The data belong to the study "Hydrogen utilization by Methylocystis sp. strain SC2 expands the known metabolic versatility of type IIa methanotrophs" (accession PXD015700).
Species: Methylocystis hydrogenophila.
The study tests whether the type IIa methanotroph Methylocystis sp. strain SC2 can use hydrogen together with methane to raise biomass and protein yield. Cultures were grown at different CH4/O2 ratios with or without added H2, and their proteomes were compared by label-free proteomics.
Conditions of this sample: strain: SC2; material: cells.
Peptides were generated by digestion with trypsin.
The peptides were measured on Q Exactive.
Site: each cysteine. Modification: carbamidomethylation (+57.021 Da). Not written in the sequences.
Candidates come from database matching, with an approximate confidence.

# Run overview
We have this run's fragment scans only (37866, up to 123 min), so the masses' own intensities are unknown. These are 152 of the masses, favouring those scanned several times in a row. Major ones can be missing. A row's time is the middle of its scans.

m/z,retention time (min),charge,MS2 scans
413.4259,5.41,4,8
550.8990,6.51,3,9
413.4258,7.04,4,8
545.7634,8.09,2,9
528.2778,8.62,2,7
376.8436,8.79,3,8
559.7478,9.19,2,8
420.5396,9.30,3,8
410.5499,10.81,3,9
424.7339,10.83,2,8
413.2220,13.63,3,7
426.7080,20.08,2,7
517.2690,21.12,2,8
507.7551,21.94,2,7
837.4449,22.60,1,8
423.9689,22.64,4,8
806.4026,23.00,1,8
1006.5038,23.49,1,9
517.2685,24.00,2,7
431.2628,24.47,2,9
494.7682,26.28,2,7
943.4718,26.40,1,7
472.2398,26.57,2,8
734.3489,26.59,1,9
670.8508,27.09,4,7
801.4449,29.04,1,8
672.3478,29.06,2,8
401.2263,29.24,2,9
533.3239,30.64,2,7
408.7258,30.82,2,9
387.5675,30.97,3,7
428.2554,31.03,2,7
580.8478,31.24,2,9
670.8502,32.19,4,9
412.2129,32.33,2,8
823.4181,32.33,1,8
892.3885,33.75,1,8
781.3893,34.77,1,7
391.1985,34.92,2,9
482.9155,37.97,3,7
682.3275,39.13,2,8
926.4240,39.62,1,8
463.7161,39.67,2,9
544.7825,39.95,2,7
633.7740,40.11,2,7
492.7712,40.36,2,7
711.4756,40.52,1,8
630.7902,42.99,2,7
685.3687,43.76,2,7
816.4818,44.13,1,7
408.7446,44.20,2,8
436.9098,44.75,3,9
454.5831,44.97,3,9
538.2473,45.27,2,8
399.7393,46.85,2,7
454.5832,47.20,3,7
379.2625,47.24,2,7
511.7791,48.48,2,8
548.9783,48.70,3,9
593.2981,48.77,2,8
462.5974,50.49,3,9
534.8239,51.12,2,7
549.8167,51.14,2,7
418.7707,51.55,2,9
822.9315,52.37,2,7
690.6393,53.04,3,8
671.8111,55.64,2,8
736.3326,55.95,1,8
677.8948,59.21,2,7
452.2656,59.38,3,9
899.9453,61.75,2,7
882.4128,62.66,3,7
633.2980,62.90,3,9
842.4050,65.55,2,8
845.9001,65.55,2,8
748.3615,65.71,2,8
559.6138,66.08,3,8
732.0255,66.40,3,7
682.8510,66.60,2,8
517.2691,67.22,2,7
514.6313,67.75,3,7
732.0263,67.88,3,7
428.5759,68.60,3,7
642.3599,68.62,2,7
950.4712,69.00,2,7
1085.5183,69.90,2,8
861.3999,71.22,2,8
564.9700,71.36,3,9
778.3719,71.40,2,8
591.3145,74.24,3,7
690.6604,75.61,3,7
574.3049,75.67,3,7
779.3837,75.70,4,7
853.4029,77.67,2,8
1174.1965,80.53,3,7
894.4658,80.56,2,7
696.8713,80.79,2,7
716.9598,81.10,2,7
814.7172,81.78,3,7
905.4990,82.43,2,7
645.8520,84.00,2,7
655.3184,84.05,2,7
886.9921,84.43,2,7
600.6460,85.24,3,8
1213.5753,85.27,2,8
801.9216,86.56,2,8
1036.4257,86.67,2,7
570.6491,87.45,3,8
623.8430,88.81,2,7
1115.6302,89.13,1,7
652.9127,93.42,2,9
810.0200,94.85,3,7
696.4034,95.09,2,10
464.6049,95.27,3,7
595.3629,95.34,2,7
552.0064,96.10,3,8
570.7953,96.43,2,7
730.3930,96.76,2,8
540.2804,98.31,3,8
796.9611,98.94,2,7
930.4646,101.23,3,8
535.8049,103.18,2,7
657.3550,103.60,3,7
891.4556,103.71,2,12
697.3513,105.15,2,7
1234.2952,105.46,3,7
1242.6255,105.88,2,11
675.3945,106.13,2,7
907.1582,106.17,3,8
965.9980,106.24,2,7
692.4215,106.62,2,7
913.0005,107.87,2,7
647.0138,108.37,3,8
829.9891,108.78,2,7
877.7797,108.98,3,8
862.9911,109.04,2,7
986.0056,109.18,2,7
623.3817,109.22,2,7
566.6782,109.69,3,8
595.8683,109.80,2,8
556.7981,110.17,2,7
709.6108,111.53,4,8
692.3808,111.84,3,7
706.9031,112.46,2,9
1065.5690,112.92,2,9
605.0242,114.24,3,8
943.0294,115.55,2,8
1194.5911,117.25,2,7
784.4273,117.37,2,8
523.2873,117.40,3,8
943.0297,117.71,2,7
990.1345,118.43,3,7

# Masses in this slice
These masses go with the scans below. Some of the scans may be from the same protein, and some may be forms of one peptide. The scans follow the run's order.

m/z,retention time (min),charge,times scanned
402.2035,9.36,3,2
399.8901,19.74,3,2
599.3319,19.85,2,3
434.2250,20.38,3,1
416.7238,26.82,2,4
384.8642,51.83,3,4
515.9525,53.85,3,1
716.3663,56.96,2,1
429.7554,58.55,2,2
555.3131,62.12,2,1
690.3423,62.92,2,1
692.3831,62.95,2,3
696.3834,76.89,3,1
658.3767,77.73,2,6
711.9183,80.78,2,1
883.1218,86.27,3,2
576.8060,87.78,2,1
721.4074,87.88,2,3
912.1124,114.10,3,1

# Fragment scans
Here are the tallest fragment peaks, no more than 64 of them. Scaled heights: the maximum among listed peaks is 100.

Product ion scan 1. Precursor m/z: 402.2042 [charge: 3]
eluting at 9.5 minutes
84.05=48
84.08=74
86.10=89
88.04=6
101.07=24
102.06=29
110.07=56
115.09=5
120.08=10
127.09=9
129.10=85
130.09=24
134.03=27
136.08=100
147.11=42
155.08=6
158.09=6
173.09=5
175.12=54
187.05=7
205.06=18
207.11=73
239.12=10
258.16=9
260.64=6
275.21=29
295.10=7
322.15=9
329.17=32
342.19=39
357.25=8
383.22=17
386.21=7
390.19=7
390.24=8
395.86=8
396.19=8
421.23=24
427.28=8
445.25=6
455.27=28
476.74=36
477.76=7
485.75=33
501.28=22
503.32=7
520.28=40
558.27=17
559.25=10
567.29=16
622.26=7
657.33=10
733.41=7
Likeliest peptide: no peptide assigned

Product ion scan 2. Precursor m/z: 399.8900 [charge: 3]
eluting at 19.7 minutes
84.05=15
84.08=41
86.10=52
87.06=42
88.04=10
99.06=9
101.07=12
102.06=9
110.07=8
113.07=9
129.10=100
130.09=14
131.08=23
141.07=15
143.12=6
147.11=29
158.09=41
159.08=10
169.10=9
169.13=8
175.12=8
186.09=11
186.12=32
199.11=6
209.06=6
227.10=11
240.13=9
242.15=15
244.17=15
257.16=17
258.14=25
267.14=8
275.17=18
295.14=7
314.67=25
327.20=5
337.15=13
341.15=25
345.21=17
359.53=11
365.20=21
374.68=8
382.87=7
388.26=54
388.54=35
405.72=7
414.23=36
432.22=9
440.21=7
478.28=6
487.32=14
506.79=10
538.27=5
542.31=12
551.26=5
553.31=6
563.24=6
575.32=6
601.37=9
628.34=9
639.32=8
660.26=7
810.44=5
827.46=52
Likeliest peptide: NAGKPENVLQK, probability 99%
Assigned peaks: 84.05 immonium E-H2O, 84.08 immonium K-NH3, 86.10 immonium L/I, 87.06 a1, 101.07 immonium Q, 102.06 immonium E, 129.10 y1-H2O, 130.09 y1-NH3, 147.11 y1, 158.09 a2, 186.09 b2, 186.12 internal GK, 199.11 internal PE-CO, 227.10 internal PE, 242.15 internal LQ, 244.17 y4^2, 257.16 y2-H2O, 258.14 y2-NH3, 275.17 y2, 327.20 internal NVL, 341.15 internal PEN, 388.26 y3, 405.72 y7-NH3^2, 414.23 y7^2, 440.21 internal PENV, 478.28 y8^2, 487.32 y4, 506.79 y9^2, 542.31 y10^2, 601.37 y5, 810.44 y7-NH3, 827.46 y7

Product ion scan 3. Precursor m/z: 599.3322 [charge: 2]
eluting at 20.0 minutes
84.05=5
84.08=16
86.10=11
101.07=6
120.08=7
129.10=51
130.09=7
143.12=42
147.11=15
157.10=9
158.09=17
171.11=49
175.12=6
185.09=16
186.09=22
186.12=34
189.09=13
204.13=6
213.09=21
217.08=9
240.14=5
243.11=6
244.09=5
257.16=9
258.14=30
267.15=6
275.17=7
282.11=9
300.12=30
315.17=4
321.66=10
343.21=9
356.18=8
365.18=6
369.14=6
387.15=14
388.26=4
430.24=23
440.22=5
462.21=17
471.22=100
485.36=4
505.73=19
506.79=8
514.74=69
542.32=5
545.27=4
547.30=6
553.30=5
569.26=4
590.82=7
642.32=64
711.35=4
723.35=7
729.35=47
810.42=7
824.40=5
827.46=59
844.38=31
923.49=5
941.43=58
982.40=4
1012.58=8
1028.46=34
The same neutral mass as scan 2, in a different charge state and at about the same time. The peaks in common include that scan's b2, y1, y2, y3, y7, y9^2 and y10^2.
Likeliest peptide: NAGKPENVLQK, probability 99%
Assigned peaks: 84.05 immonium E-H2O, 84.08 immonium K-NH3, 86.10 immonium L/I, 101.07 immonium Q, 129.10 y1-H2O, 130.09 y1-NH3, 147.11 y1, 158.09 a2, 186.09 b2, 243.11 b3, 257.16 y2-H2O, 258.14 y2-NH3, 275.17 y2, 356.18 b7^2, 388.26 y3, 440.22 internal PENV, 506.79 y9^2, 542.32 y10^2, 553.30 internal PENVL, 590.82 parent-NH3^2, 711.35 b7, 810.42 b8, 827.46 y7, 923.49 b9, 1012.58 y9

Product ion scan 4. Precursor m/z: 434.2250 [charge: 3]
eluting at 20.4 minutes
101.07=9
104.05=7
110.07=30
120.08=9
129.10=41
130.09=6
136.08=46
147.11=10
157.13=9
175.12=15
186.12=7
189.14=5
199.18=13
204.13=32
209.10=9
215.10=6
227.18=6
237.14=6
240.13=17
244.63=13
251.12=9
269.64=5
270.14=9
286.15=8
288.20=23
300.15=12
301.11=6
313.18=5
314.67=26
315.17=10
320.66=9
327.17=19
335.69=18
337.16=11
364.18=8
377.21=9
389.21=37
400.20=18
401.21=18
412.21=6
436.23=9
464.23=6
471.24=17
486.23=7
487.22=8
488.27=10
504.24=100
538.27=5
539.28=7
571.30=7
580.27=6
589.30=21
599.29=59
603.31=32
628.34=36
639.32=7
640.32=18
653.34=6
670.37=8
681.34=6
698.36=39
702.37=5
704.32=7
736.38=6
Likeliest peptide: YVHAQVVDGQGK, probability 99%
Assigned peaks: 101.07 immonium Q, 110.07 immonium H, 129.10 y1-H2O, 130.09 y1-NH3, 136.08 immonium Y, 147.11 y1, 186.12 y2-H2O, 204.13 y2, 209.10 internal HA, 215.10 internal VD, 237.14 internal VH, 300.15 b5^2, 301.11 internal DGQ, 315.17 y3-NH3, 337.16 internal HAQ, 389.21 y4, 400.20 b3, 436.23 internal VHAQ, 471.24 b4, 486.23 y5-H2O, 487.22 y5-NH3, 504.24 y5, 571.30 a5, 599.29 b5, 603.31 y6, 670.37 a6, 681.34 b6-NH3, 698.36 b6, 702.37 y7

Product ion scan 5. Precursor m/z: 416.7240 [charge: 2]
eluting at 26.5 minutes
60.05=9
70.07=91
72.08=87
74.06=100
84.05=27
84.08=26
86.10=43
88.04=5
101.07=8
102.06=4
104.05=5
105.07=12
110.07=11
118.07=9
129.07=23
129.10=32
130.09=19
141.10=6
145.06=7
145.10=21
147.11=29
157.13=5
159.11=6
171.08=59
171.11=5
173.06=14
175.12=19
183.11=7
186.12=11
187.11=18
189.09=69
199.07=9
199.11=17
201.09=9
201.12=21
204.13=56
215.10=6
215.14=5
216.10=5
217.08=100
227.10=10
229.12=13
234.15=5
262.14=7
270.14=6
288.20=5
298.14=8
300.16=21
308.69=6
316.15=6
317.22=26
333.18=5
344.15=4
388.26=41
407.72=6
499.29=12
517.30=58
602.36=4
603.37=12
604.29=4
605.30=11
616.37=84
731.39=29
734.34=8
Likeliest peptide: no reliable match

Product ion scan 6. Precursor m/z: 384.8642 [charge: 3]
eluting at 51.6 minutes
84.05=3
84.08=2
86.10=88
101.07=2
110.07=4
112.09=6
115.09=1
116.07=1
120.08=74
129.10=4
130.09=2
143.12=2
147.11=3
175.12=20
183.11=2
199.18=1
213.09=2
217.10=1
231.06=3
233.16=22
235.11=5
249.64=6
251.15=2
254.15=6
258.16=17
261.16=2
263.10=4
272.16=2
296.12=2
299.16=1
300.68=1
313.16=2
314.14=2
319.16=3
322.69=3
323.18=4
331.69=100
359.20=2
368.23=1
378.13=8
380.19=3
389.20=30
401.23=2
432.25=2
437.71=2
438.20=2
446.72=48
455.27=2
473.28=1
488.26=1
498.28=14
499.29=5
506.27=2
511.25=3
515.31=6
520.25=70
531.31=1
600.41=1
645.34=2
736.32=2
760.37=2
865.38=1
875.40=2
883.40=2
Likeliest peptide: unassigned

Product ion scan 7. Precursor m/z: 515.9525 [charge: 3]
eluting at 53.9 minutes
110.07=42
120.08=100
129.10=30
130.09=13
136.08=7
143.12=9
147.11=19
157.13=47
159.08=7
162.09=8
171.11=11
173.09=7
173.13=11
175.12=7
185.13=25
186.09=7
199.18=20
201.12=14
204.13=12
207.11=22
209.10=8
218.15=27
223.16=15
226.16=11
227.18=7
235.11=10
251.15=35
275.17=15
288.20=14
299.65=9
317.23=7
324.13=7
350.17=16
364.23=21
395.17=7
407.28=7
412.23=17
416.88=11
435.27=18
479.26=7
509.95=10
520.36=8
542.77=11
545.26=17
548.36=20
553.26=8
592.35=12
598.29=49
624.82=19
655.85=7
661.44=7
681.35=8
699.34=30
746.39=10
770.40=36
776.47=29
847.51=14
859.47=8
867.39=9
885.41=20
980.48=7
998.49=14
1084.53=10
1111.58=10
Likeliest peptide: ALLHLIDATGEHAGK, probability 99%
Assigned peaks: 110.07 immonium H, 129.10 y1-H2O, 130.09 y1-NH3, 147.11 y1, 157.13 a2, 159.08 internal TG, 173.09 internal AT, 185.13 b2, 199.18 internal LL-CO, 204.13 y2, 209.10 internal HA, 223.16 internal LH-CO, 227.18 internal LL, 251.15 internal LH, 275.17 y3, 299.65 y6^2, 324.13 internal GEH, 350.17 y7^2, 364.23 internal LLH, 395.17 internal GEHA, 407.28 a4, 412.23 y4, 416.88 y12^3, 435.27 b4, 479.26 internal HLID, 509.95 parent-H2O^3, 520.36 a5, 548.36 b5, 598.29 y6, 624.82 y12^2, 661.44 b6, 699.34 y7, 776.47 b7, 847.51 b8, 867.39 y9-H2O, 885.41 y9, 980.48 y10-H2O, 998.49 y10, 1111.58 y11

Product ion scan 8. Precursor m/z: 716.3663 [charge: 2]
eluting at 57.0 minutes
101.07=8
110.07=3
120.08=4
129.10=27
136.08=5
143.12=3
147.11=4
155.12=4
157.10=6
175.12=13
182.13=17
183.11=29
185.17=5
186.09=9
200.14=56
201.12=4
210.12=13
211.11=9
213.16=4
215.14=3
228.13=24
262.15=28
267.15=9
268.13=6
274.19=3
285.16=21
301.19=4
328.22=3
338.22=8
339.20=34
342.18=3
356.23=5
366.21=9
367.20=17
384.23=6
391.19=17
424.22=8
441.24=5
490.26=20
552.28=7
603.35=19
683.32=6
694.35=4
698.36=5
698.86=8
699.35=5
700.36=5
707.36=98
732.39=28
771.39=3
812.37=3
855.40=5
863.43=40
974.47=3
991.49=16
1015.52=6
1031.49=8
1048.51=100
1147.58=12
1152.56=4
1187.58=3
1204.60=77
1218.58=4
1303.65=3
Likeliest peptide: QVGVGQMEIVESR, probability 99%
Assigned peaks: 101.07 a1, 129.10 internal VG-CO, 157.10 internal VG, 175.12 y1, 185.17 internal IV-CO, 186.09 internal GQ, 200.14 a2, 210.12 b2-H2O, 211.11 b2-NH3, 213.16 internal IV, 228.13 b2, 262.15 y2, 267.15 b3-H2O, 268.13 b3-NH3, 285.16 b3, 342.18 internal GVGQ, 356.23 a4, 366.21 b4-H2O, 367.20 b4-NH3, 384.23 b4, 391.19 y3, 424.22 b5-NH3, 441.24 b5, 490.26 y4, 552.28 b6-NH3, 603.35 y5, 683.32 b7-NH3, 707.36 parent-H2O^2, 732.39 y6, 812.37 b8-NH3, 863.43 y7, 991.49 y8, 1031.49 y9-NH3, 1048.51 y9, 1147.58 y10, 1152.56 b11-H2O, 1187.58 y11-NH3, 1204.60 y11

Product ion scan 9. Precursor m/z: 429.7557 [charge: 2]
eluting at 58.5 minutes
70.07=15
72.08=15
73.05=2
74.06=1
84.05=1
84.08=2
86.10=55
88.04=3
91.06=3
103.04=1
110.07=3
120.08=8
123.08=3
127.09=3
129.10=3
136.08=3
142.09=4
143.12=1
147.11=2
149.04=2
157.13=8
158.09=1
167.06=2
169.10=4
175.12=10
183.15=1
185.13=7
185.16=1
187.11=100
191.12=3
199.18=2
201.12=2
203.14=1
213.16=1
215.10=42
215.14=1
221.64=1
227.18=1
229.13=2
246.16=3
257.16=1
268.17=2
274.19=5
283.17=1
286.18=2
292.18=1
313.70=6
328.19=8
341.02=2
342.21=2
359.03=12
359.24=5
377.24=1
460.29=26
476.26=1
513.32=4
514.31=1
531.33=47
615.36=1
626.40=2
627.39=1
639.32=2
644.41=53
Likeliest peptide: DVLATLAR, probability 95%
Assigned peaks: 72.08 immonium V, 74.06 immonium T, 86.10 immonium L/I, 88.04 a1, 157.13 internal LA-CO, 158.09 y1-NH3, 175.12 y1, 185.13 internal LA, 185.16 internal VL-CO, 187.11 a2, 213.16 internal VL, 215.10 b2, 215.14 internal TL, 221.64 y4-H2O^2, 229.13 y2-NH3, 246.16 y2, 257.16 y5-H2O^2, 268.17 internal LAT-H2O, 286.18 internal LAT, 313.70 y6-H2O^2, 328.19 b3, 342.21 y3-NH3, 359.24 y3, 460.29 y4, 513.32 y5-H2O, 531.33 y5, 626.40 y6-H2O, 644.41 y6

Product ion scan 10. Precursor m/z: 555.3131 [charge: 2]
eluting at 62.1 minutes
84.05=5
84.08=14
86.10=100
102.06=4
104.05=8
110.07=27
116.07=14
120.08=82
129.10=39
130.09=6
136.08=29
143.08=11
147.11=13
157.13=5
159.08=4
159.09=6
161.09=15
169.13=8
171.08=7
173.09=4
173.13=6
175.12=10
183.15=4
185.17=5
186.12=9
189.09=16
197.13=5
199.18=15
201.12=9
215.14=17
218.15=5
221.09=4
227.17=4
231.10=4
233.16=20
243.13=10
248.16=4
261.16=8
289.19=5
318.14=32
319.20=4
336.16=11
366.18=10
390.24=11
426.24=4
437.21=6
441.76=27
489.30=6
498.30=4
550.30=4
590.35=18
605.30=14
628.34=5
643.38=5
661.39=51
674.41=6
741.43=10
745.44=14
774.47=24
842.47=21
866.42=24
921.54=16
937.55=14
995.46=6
Likeliest peptide: STFLATVTAAK, probability 99%
Assigned peaks: 84.08 immonium K-NH3, 86.10 immonium L/I, 120.08 immonium F, 129.10 y1-H2O, 130.09 y1-NH3, 143.08 internal AA, 147.11 y1, 161.09 a2, 171.08 b2-H2O, 173.09 internal AT, 189.09 b2, 201.12 y2-NH3, 218.15 y2, 233.16 internal FL-CO, 261.16 internal FL, 289.19 y3, 318.14 b3-H2O, 336.16 b3, 390.24 y4, 489.30 y5, 590.35 y6, 661.39 y7, 774.47 y8, 921.54 y9

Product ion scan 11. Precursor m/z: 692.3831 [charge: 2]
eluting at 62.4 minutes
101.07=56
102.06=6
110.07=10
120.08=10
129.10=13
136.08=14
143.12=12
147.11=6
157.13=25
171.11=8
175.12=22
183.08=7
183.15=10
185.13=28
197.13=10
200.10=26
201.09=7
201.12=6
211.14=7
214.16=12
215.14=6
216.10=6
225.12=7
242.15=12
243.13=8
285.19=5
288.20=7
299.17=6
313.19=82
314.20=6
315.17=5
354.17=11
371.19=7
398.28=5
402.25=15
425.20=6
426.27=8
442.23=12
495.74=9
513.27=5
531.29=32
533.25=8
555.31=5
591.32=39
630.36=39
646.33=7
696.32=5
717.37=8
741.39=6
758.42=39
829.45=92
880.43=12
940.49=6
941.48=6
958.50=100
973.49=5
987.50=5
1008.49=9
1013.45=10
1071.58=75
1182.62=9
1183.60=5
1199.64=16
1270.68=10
Likeliest peptide: LAQLEAQVENLR, probability 99%
Assigned peaks: 101.07 immonium Q, 102.06 immonium E, 157.13 a2, 175.12 y1, 183.08 internal EA-H2O, 185.13 b2, 200.10 internal AQ, 201.09 internal EA, 214.16 internal QL-CO, 215.14 internal LE-CO, 225.12 internal LE-H2O, 242.15 internal QL, 243.13 internal LE, 285.19 a3, 288.20 y2, 299.17 internal AQV, 313.19 b3, 371.19 y6-NH3^2, 398.28 a4, 402.25 y3, 426.27 b4, 442.23 internal AQLE, 531.29 y4, 555.31 b5, 591.32 y10-H2O^2, 630.36 y5, 741.39 y6-NH3, 758.42 y6, 829.45 y7, 940.49 y8-H2O, 941.48 y8-NH3, 958.50 y8, 1071.58 y9, 1182.62 y10-NH3, 1199.64 y10, 1270.68 y11

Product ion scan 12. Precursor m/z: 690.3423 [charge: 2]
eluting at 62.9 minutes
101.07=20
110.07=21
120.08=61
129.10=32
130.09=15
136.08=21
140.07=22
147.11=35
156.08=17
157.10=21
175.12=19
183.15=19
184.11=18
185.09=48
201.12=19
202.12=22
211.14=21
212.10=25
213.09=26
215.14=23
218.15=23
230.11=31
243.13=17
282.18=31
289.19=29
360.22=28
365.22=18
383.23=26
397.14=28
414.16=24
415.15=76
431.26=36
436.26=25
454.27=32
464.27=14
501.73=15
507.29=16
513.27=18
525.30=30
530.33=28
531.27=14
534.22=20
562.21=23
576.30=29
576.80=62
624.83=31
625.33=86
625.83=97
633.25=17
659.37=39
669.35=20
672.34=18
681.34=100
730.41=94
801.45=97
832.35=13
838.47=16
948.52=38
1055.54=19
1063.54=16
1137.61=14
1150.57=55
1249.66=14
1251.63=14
Likeliest peptide: QTSDFAAEVAAAAK, probability 99%
Assigned peaks: 101.07 a1, 120.08 immonium F, 129.10 y1-H2O, 130.09 y1-NH3, 147.11 y1, 201.12 y2-NH3, 202.12 a2, 212.10 b2-H2O, 213.09 b2-NH3, 218.15 y2, 230.11 b2, 289.19 y3, 360.22 y4, 414.16 b4-H2O, 415.15 b4-NH3, 431.26 y5, 530.33 y6, 562.21 b5-NH3, 633.25 b6-NH3, 659.37 y7, 681.34 parent-H2O^2, 730.41 y8, 801.45 y9, 832.35 b8-H2O, 948.52 y10, 1063.54 y11, 1150.57 y12, 1251.63 y13

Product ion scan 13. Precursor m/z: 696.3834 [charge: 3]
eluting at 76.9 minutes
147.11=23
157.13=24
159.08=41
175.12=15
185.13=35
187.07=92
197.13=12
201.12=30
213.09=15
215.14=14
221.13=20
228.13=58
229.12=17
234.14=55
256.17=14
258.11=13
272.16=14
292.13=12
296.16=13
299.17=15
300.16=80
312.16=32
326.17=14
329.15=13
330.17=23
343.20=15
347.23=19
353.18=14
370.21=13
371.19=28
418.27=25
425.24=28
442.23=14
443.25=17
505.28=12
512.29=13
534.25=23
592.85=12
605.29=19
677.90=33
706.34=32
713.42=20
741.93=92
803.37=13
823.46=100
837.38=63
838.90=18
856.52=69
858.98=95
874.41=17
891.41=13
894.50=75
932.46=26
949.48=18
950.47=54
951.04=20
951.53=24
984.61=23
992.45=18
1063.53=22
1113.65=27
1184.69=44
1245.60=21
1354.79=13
Likeliest peptide: GELAAYGAGLAEKPEIVALSK, probability 99%
Assigned peaks: 147.11 y1, 157.13 internal LA-CO, 159.08 a2, 185.13 internal LA, 187.07 b2, 201.12 y4-NH3^2, 234.14 y2, 256.17 internal LAA, 272.16 a3, 292.13 internal AYG, 299.17 internal GAGL, 300.16 b3, 343.20 a4, 347.23 y3, 353.18 b4-H2O, 371.19 b4, 418.27 y4, 442.23 b5, 592.85 y11^2, 605.29 b6, 677.90 y13^2, 713.42 y14^2, 741.93 y15^2, 823.46 y16^2, 856.52 y8, 858.98 y17^2, 894.50 y18^2, 951.04 y19^2, 984.61 y9, 1113.65 y10, 1184.69 y11, 1354.79 y13

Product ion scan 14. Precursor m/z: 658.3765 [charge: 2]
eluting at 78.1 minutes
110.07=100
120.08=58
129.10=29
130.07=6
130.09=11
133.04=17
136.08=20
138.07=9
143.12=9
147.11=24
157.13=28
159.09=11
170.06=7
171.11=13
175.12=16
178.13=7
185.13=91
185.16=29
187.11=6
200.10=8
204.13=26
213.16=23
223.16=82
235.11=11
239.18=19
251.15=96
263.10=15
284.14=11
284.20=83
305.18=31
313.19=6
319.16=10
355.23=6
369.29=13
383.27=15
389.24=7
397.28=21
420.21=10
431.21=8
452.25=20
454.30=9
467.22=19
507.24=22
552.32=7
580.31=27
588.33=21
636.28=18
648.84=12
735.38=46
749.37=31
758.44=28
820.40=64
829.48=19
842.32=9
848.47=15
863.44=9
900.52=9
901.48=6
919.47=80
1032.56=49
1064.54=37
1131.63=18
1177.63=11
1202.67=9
Likeliest peptide: IAVIVALESTGDK, probability 99%
Assigned peaks: 129.10 y1-H2O, 130.09 y1-NH3, 147.11 y1, 157.13 a2, 185.13 b2, 284.20 b3, 319.16 y3, 369.29 a4, 383.27 internal AVIV, 397.28 b4, 420.21 y4, 507.24 y5, 636.28 y6, 749.37 y7, 820.40 y8, 919.47 y9, 1032.56 y10, 1131.63 y11, 1202.67 y12
Another precursor seems to contribute: HLTDIPWFTGK (2+), giving 204.13 y2, 251.15 b2, 305.18 y3, 452.25 y4, 467.22 b4, 580.31 b5, 735.38 y6, 848.47 y7, 863.44 b7, 1064.54 y9, 1177.63 y10

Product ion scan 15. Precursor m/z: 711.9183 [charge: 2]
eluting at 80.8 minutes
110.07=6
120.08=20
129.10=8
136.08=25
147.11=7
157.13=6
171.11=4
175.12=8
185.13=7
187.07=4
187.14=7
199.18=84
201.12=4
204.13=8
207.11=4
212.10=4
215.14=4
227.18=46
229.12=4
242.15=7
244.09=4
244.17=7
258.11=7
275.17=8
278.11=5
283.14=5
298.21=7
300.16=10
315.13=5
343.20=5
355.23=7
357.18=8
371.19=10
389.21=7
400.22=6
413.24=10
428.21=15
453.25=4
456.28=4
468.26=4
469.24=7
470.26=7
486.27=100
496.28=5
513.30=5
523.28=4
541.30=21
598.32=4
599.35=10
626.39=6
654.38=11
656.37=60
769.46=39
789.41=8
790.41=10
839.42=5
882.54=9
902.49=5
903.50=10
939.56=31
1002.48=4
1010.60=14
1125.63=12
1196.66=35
Likeliest peptide: LIADAGLIGLPNAGK, probability 99%
Assigned peaks: 129.10 y1-H2O, 147.11 y1, 157.13 internal IA-CO, 171.11 internal GL, 185.13 internal IA, 187.07 internal AD, 199.18 a2, 204.13 y2, 212.10 internal PN, 227.18 b2, 242.15 internal AGL, 244.09 internal DAG, 258.11 internal ADA, 275.17 y3, 283.14 internal PNA, 298.21 b3, 300.16 internal IAD, 315.13 internal ADAG, 355.23 internal AGLI, 357.18 internal DAGL, 371.19 internal IADA, 389.21 y4, 413.24 b4, 469.24 y5-NH3, 486.27 y5, 513.30 a6, 523.28 b6-H2O, 541.30 b6, 599.35 y6, 626.39 a7, 654.38 b7, 656.37 y7, 769.46 y8, 882.54 y9, 939.56 y10, 1010.60 y11, 1125.63 y12, 1196.66 y13

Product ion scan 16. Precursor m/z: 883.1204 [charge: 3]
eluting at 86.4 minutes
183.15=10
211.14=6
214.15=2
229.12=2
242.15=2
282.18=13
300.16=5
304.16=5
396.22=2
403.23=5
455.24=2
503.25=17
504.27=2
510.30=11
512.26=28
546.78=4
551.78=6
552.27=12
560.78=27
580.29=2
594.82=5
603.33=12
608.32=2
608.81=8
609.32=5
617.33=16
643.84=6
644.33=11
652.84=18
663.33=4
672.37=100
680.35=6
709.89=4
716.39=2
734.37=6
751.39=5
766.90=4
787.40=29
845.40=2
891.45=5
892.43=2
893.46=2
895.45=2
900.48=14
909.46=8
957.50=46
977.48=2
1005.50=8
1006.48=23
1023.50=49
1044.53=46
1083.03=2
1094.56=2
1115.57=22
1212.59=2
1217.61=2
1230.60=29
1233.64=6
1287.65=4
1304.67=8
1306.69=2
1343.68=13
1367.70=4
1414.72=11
Likeliest peptide: QLAMHVASANPLALDASGLDPATVER, probability 99%
Assigned peaks: 183.15 internal PL-CO, 211.14 internal PL, 214.15 a2, 229.12 internal LD, 242.15 b2, 282.18 internal PLA, 300.16 internal ALD, 304.16 y2, 396.22 internal ANPL, 403.23 y3, 455.24 b9^2, 503.25 b10-H2O^2, 504.27 y4, 510.30 internal PLALD, 512.26 b10^2, 551.78 b11-H2O^2, 552.27 b11-NH3^2, 560.78 b11^2, 608.32 b12-H2O^2, 608.81 b12-NH3^2, 617.33 b12^2, 643.84 b13-H2O^2, 644.33 b13-NH3^2, 652.84 b13^2, 663.33 b6-NH3, 672.37 y6, 680.35 b6, 734.37 b7-NH3, 751.39 b7, 766.90 b15^2, 787.40 y7, 891.45 b9-H2O, 892.43 b9-NH3, 900.48 y8, 909.46 b9, 957.50 y9, 1005.50 b10-H2O, 1006.48 b10-NH3, 1023.50 b10, 1044.53 y10, 1115.57 y11, 1212.59 y12-H2O, 1230.60 y12, 1233.64 b12, 1287.65 b13-NH3, 1304.67 b13, 1343.68 y13, 1414.72 y14

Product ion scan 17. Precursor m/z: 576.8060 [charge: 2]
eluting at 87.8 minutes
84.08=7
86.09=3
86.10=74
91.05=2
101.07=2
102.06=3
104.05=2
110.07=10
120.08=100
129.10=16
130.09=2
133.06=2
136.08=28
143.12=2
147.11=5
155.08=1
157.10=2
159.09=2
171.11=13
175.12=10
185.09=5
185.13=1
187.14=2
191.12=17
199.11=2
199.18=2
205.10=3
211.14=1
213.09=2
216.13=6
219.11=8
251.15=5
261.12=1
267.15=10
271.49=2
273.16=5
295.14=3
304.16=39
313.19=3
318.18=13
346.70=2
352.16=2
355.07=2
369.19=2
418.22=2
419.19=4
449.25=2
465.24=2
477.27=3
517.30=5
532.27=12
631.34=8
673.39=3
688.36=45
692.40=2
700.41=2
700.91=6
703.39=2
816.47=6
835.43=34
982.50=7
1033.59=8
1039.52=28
Likeliest peptide: IGFFGVIDER, probability 99%
Assigned peaks: 86.10 immonium L/I, 102.06 immonium E, 120.08 immonium F, 129.10 internal GV-CO, 143.12 a2, 157.10 internal GV, 171.11 b2, 175.12 y1, 205.10 internal GF, 267.15 internal FF-CO, 295.14 internal FF, 304.16 y2, 318.18 b3, 352.16 internal GFF, 418.22 y7^2, 419.19 y3, 532.27 y4, 631.34 y5, 688.36 y6, 835.43 y7, 982.50 y8, 1039.52 y9

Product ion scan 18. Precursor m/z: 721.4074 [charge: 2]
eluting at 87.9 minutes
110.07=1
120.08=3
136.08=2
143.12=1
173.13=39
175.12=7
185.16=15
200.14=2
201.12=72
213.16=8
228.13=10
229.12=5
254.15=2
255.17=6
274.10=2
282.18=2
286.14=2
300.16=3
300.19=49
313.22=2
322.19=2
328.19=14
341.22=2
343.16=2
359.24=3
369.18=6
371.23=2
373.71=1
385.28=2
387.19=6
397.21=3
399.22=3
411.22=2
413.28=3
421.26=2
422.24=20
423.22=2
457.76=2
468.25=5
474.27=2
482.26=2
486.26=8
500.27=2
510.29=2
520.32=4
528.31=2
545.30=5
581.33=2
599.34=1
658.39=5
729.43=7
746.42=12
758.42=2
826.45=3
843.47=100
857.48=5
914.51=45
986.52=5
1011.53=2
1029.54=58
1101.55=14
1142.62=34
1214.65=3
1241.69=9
Likeliest peptide: SIVIDAPPEVVFR, probability 99%
Assigned peaks: 120.08 immonium F, 173.13 a2, 175.12 y1, 185.16 internal IV-CO, 201.12 b2, 213.16 internal IV, 229.12 internal ID, 282.18 b3-H2O, 300.16 internal IDA, 300.19 b3, 322.19 y2, 328.19 internal VID, 373.71 y6^2, 385.28 a4, 397.21 internal IDAP, 399.22 internal VIDA, 413.28 b4, 421.26 y3, 422.24 y7^2, 423.22 internal PPEV, 457.76 y8^2, 510.29 b5-H2O, 520.32 y4, 528.31 b5, 581.33 b6-H2O, 599.34 b6, 746.42 y6, 826.45 y7-NH3, 843.47 y7, 914.51 y8, 1011.53 y9-H2O, 1029.54 y9, 1142.62 y10, 1241.69 y11

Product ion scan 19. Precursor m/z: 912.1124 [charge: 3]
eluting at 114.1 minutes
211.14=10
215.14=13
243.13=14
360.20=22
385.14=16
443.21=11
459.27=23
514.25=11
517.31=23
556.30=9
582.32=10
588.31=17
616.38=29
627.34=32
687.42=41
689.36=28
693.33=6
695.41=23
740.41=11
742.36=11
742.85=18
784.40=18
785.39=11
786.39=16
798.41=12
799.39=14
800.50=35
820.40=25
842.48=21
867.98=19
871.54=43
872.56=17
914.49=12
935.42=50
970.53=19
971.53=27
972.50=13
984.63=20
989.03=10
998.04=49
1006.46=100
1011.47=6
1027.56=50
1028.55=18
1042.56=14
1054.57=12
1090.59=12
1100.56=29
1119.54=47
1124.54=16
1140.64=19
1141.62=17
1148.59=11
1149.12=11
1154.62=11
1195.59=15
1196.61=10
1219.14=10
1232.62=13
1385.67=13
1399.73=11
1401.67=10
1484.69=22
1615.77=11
Likeliest peptide: VPVGTQIFEEDGETLIADMTEVGQR, probability 99%
Assigned peaks: 360.20 y3, 459.27 y4, 582.32 b6, 588.31 y5, 689.36 y6, 695.41 b7, 820.40 y7, 842.48 b8, 935.42 y8, 971.53 b9, 1006.46 y9, 1011.47 y18-H2O^2, 1100.56 b10, 1119.54 y10, 1232.62 y11, 1401.67 b13, 1484.69 b14-H2O, 1615.77 b15

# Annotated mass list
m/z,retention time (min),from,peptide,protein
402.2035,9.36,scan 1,unknown,-
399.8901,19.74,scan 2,NAGKPENVLQK,tsf
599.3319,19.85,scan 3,NAGKPENVLQK,tsf
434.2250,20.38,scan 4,YVHAQVVDGQGK,tsf
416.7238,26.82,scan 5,unknown,-
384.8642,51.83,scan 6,unknown,-
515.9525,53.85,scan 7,ALLHLIDATGEHAGK,obgE
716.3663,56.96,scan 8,QVGVGQMEIVESR,SRPBCC family protein (A0ABX6EME7)
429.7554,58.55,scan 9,DVLATLAR,tsf
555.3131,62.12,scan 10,STFLATVTAAK,obgE
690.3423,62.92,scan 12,QTSDFAAEVAAAAK,tsf
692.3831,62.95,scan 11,LAQLEAQVENLR,HlyD family efflux transporter periplasmic adaptor subunit (A0A3G8M4K4)
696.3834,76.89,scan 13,GELAAYGAGLAEKPEIVALSK,obgE
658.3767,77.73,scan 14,IAVIVALESTGDK,a variant or close relative of tsf
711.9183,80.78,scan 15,LIADAGLIGLPNAGK,obgE
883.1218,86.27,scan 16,QLAMHVASANPLALDASGLDPATVER,tsf
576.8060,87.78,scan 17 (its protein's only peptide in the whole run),IGFFGVIDER,Glycosyltransferase family 1 protein (A0ABX6EMR8) (rests on one peptide)
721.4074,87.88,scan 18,SIVIDAPPEVVFR,SRPBCC family protein (A0ABX6EME7)
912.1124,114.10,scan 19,VPVGTQIFEEDGETLIADMTEVGQR,obgE

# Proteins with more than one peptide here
- Scans 2, 3, 4, 9, 12, 14 and 16: 6 peptides of Elongation factor Ts (tsf, A0ABX6EFK5, Methylocystis rosea) or of its close relatives.
- Scans 7, 10, 13, 15 and 19: 5 peptides of GTPase Obg (obgE, A0ABX6EN74, Methylocystis rosea). These scans cover residues 90-114, 158-183, 239-253 and 260-280 of its 354 residues.
- Scans 8 and 18: 2 peptides of SRPBCC family protein (F7D13_15370, A0ABX6EME7, Methylocystis rosea). These scans cover residues 31-43 and 86-98 of its 182 residues.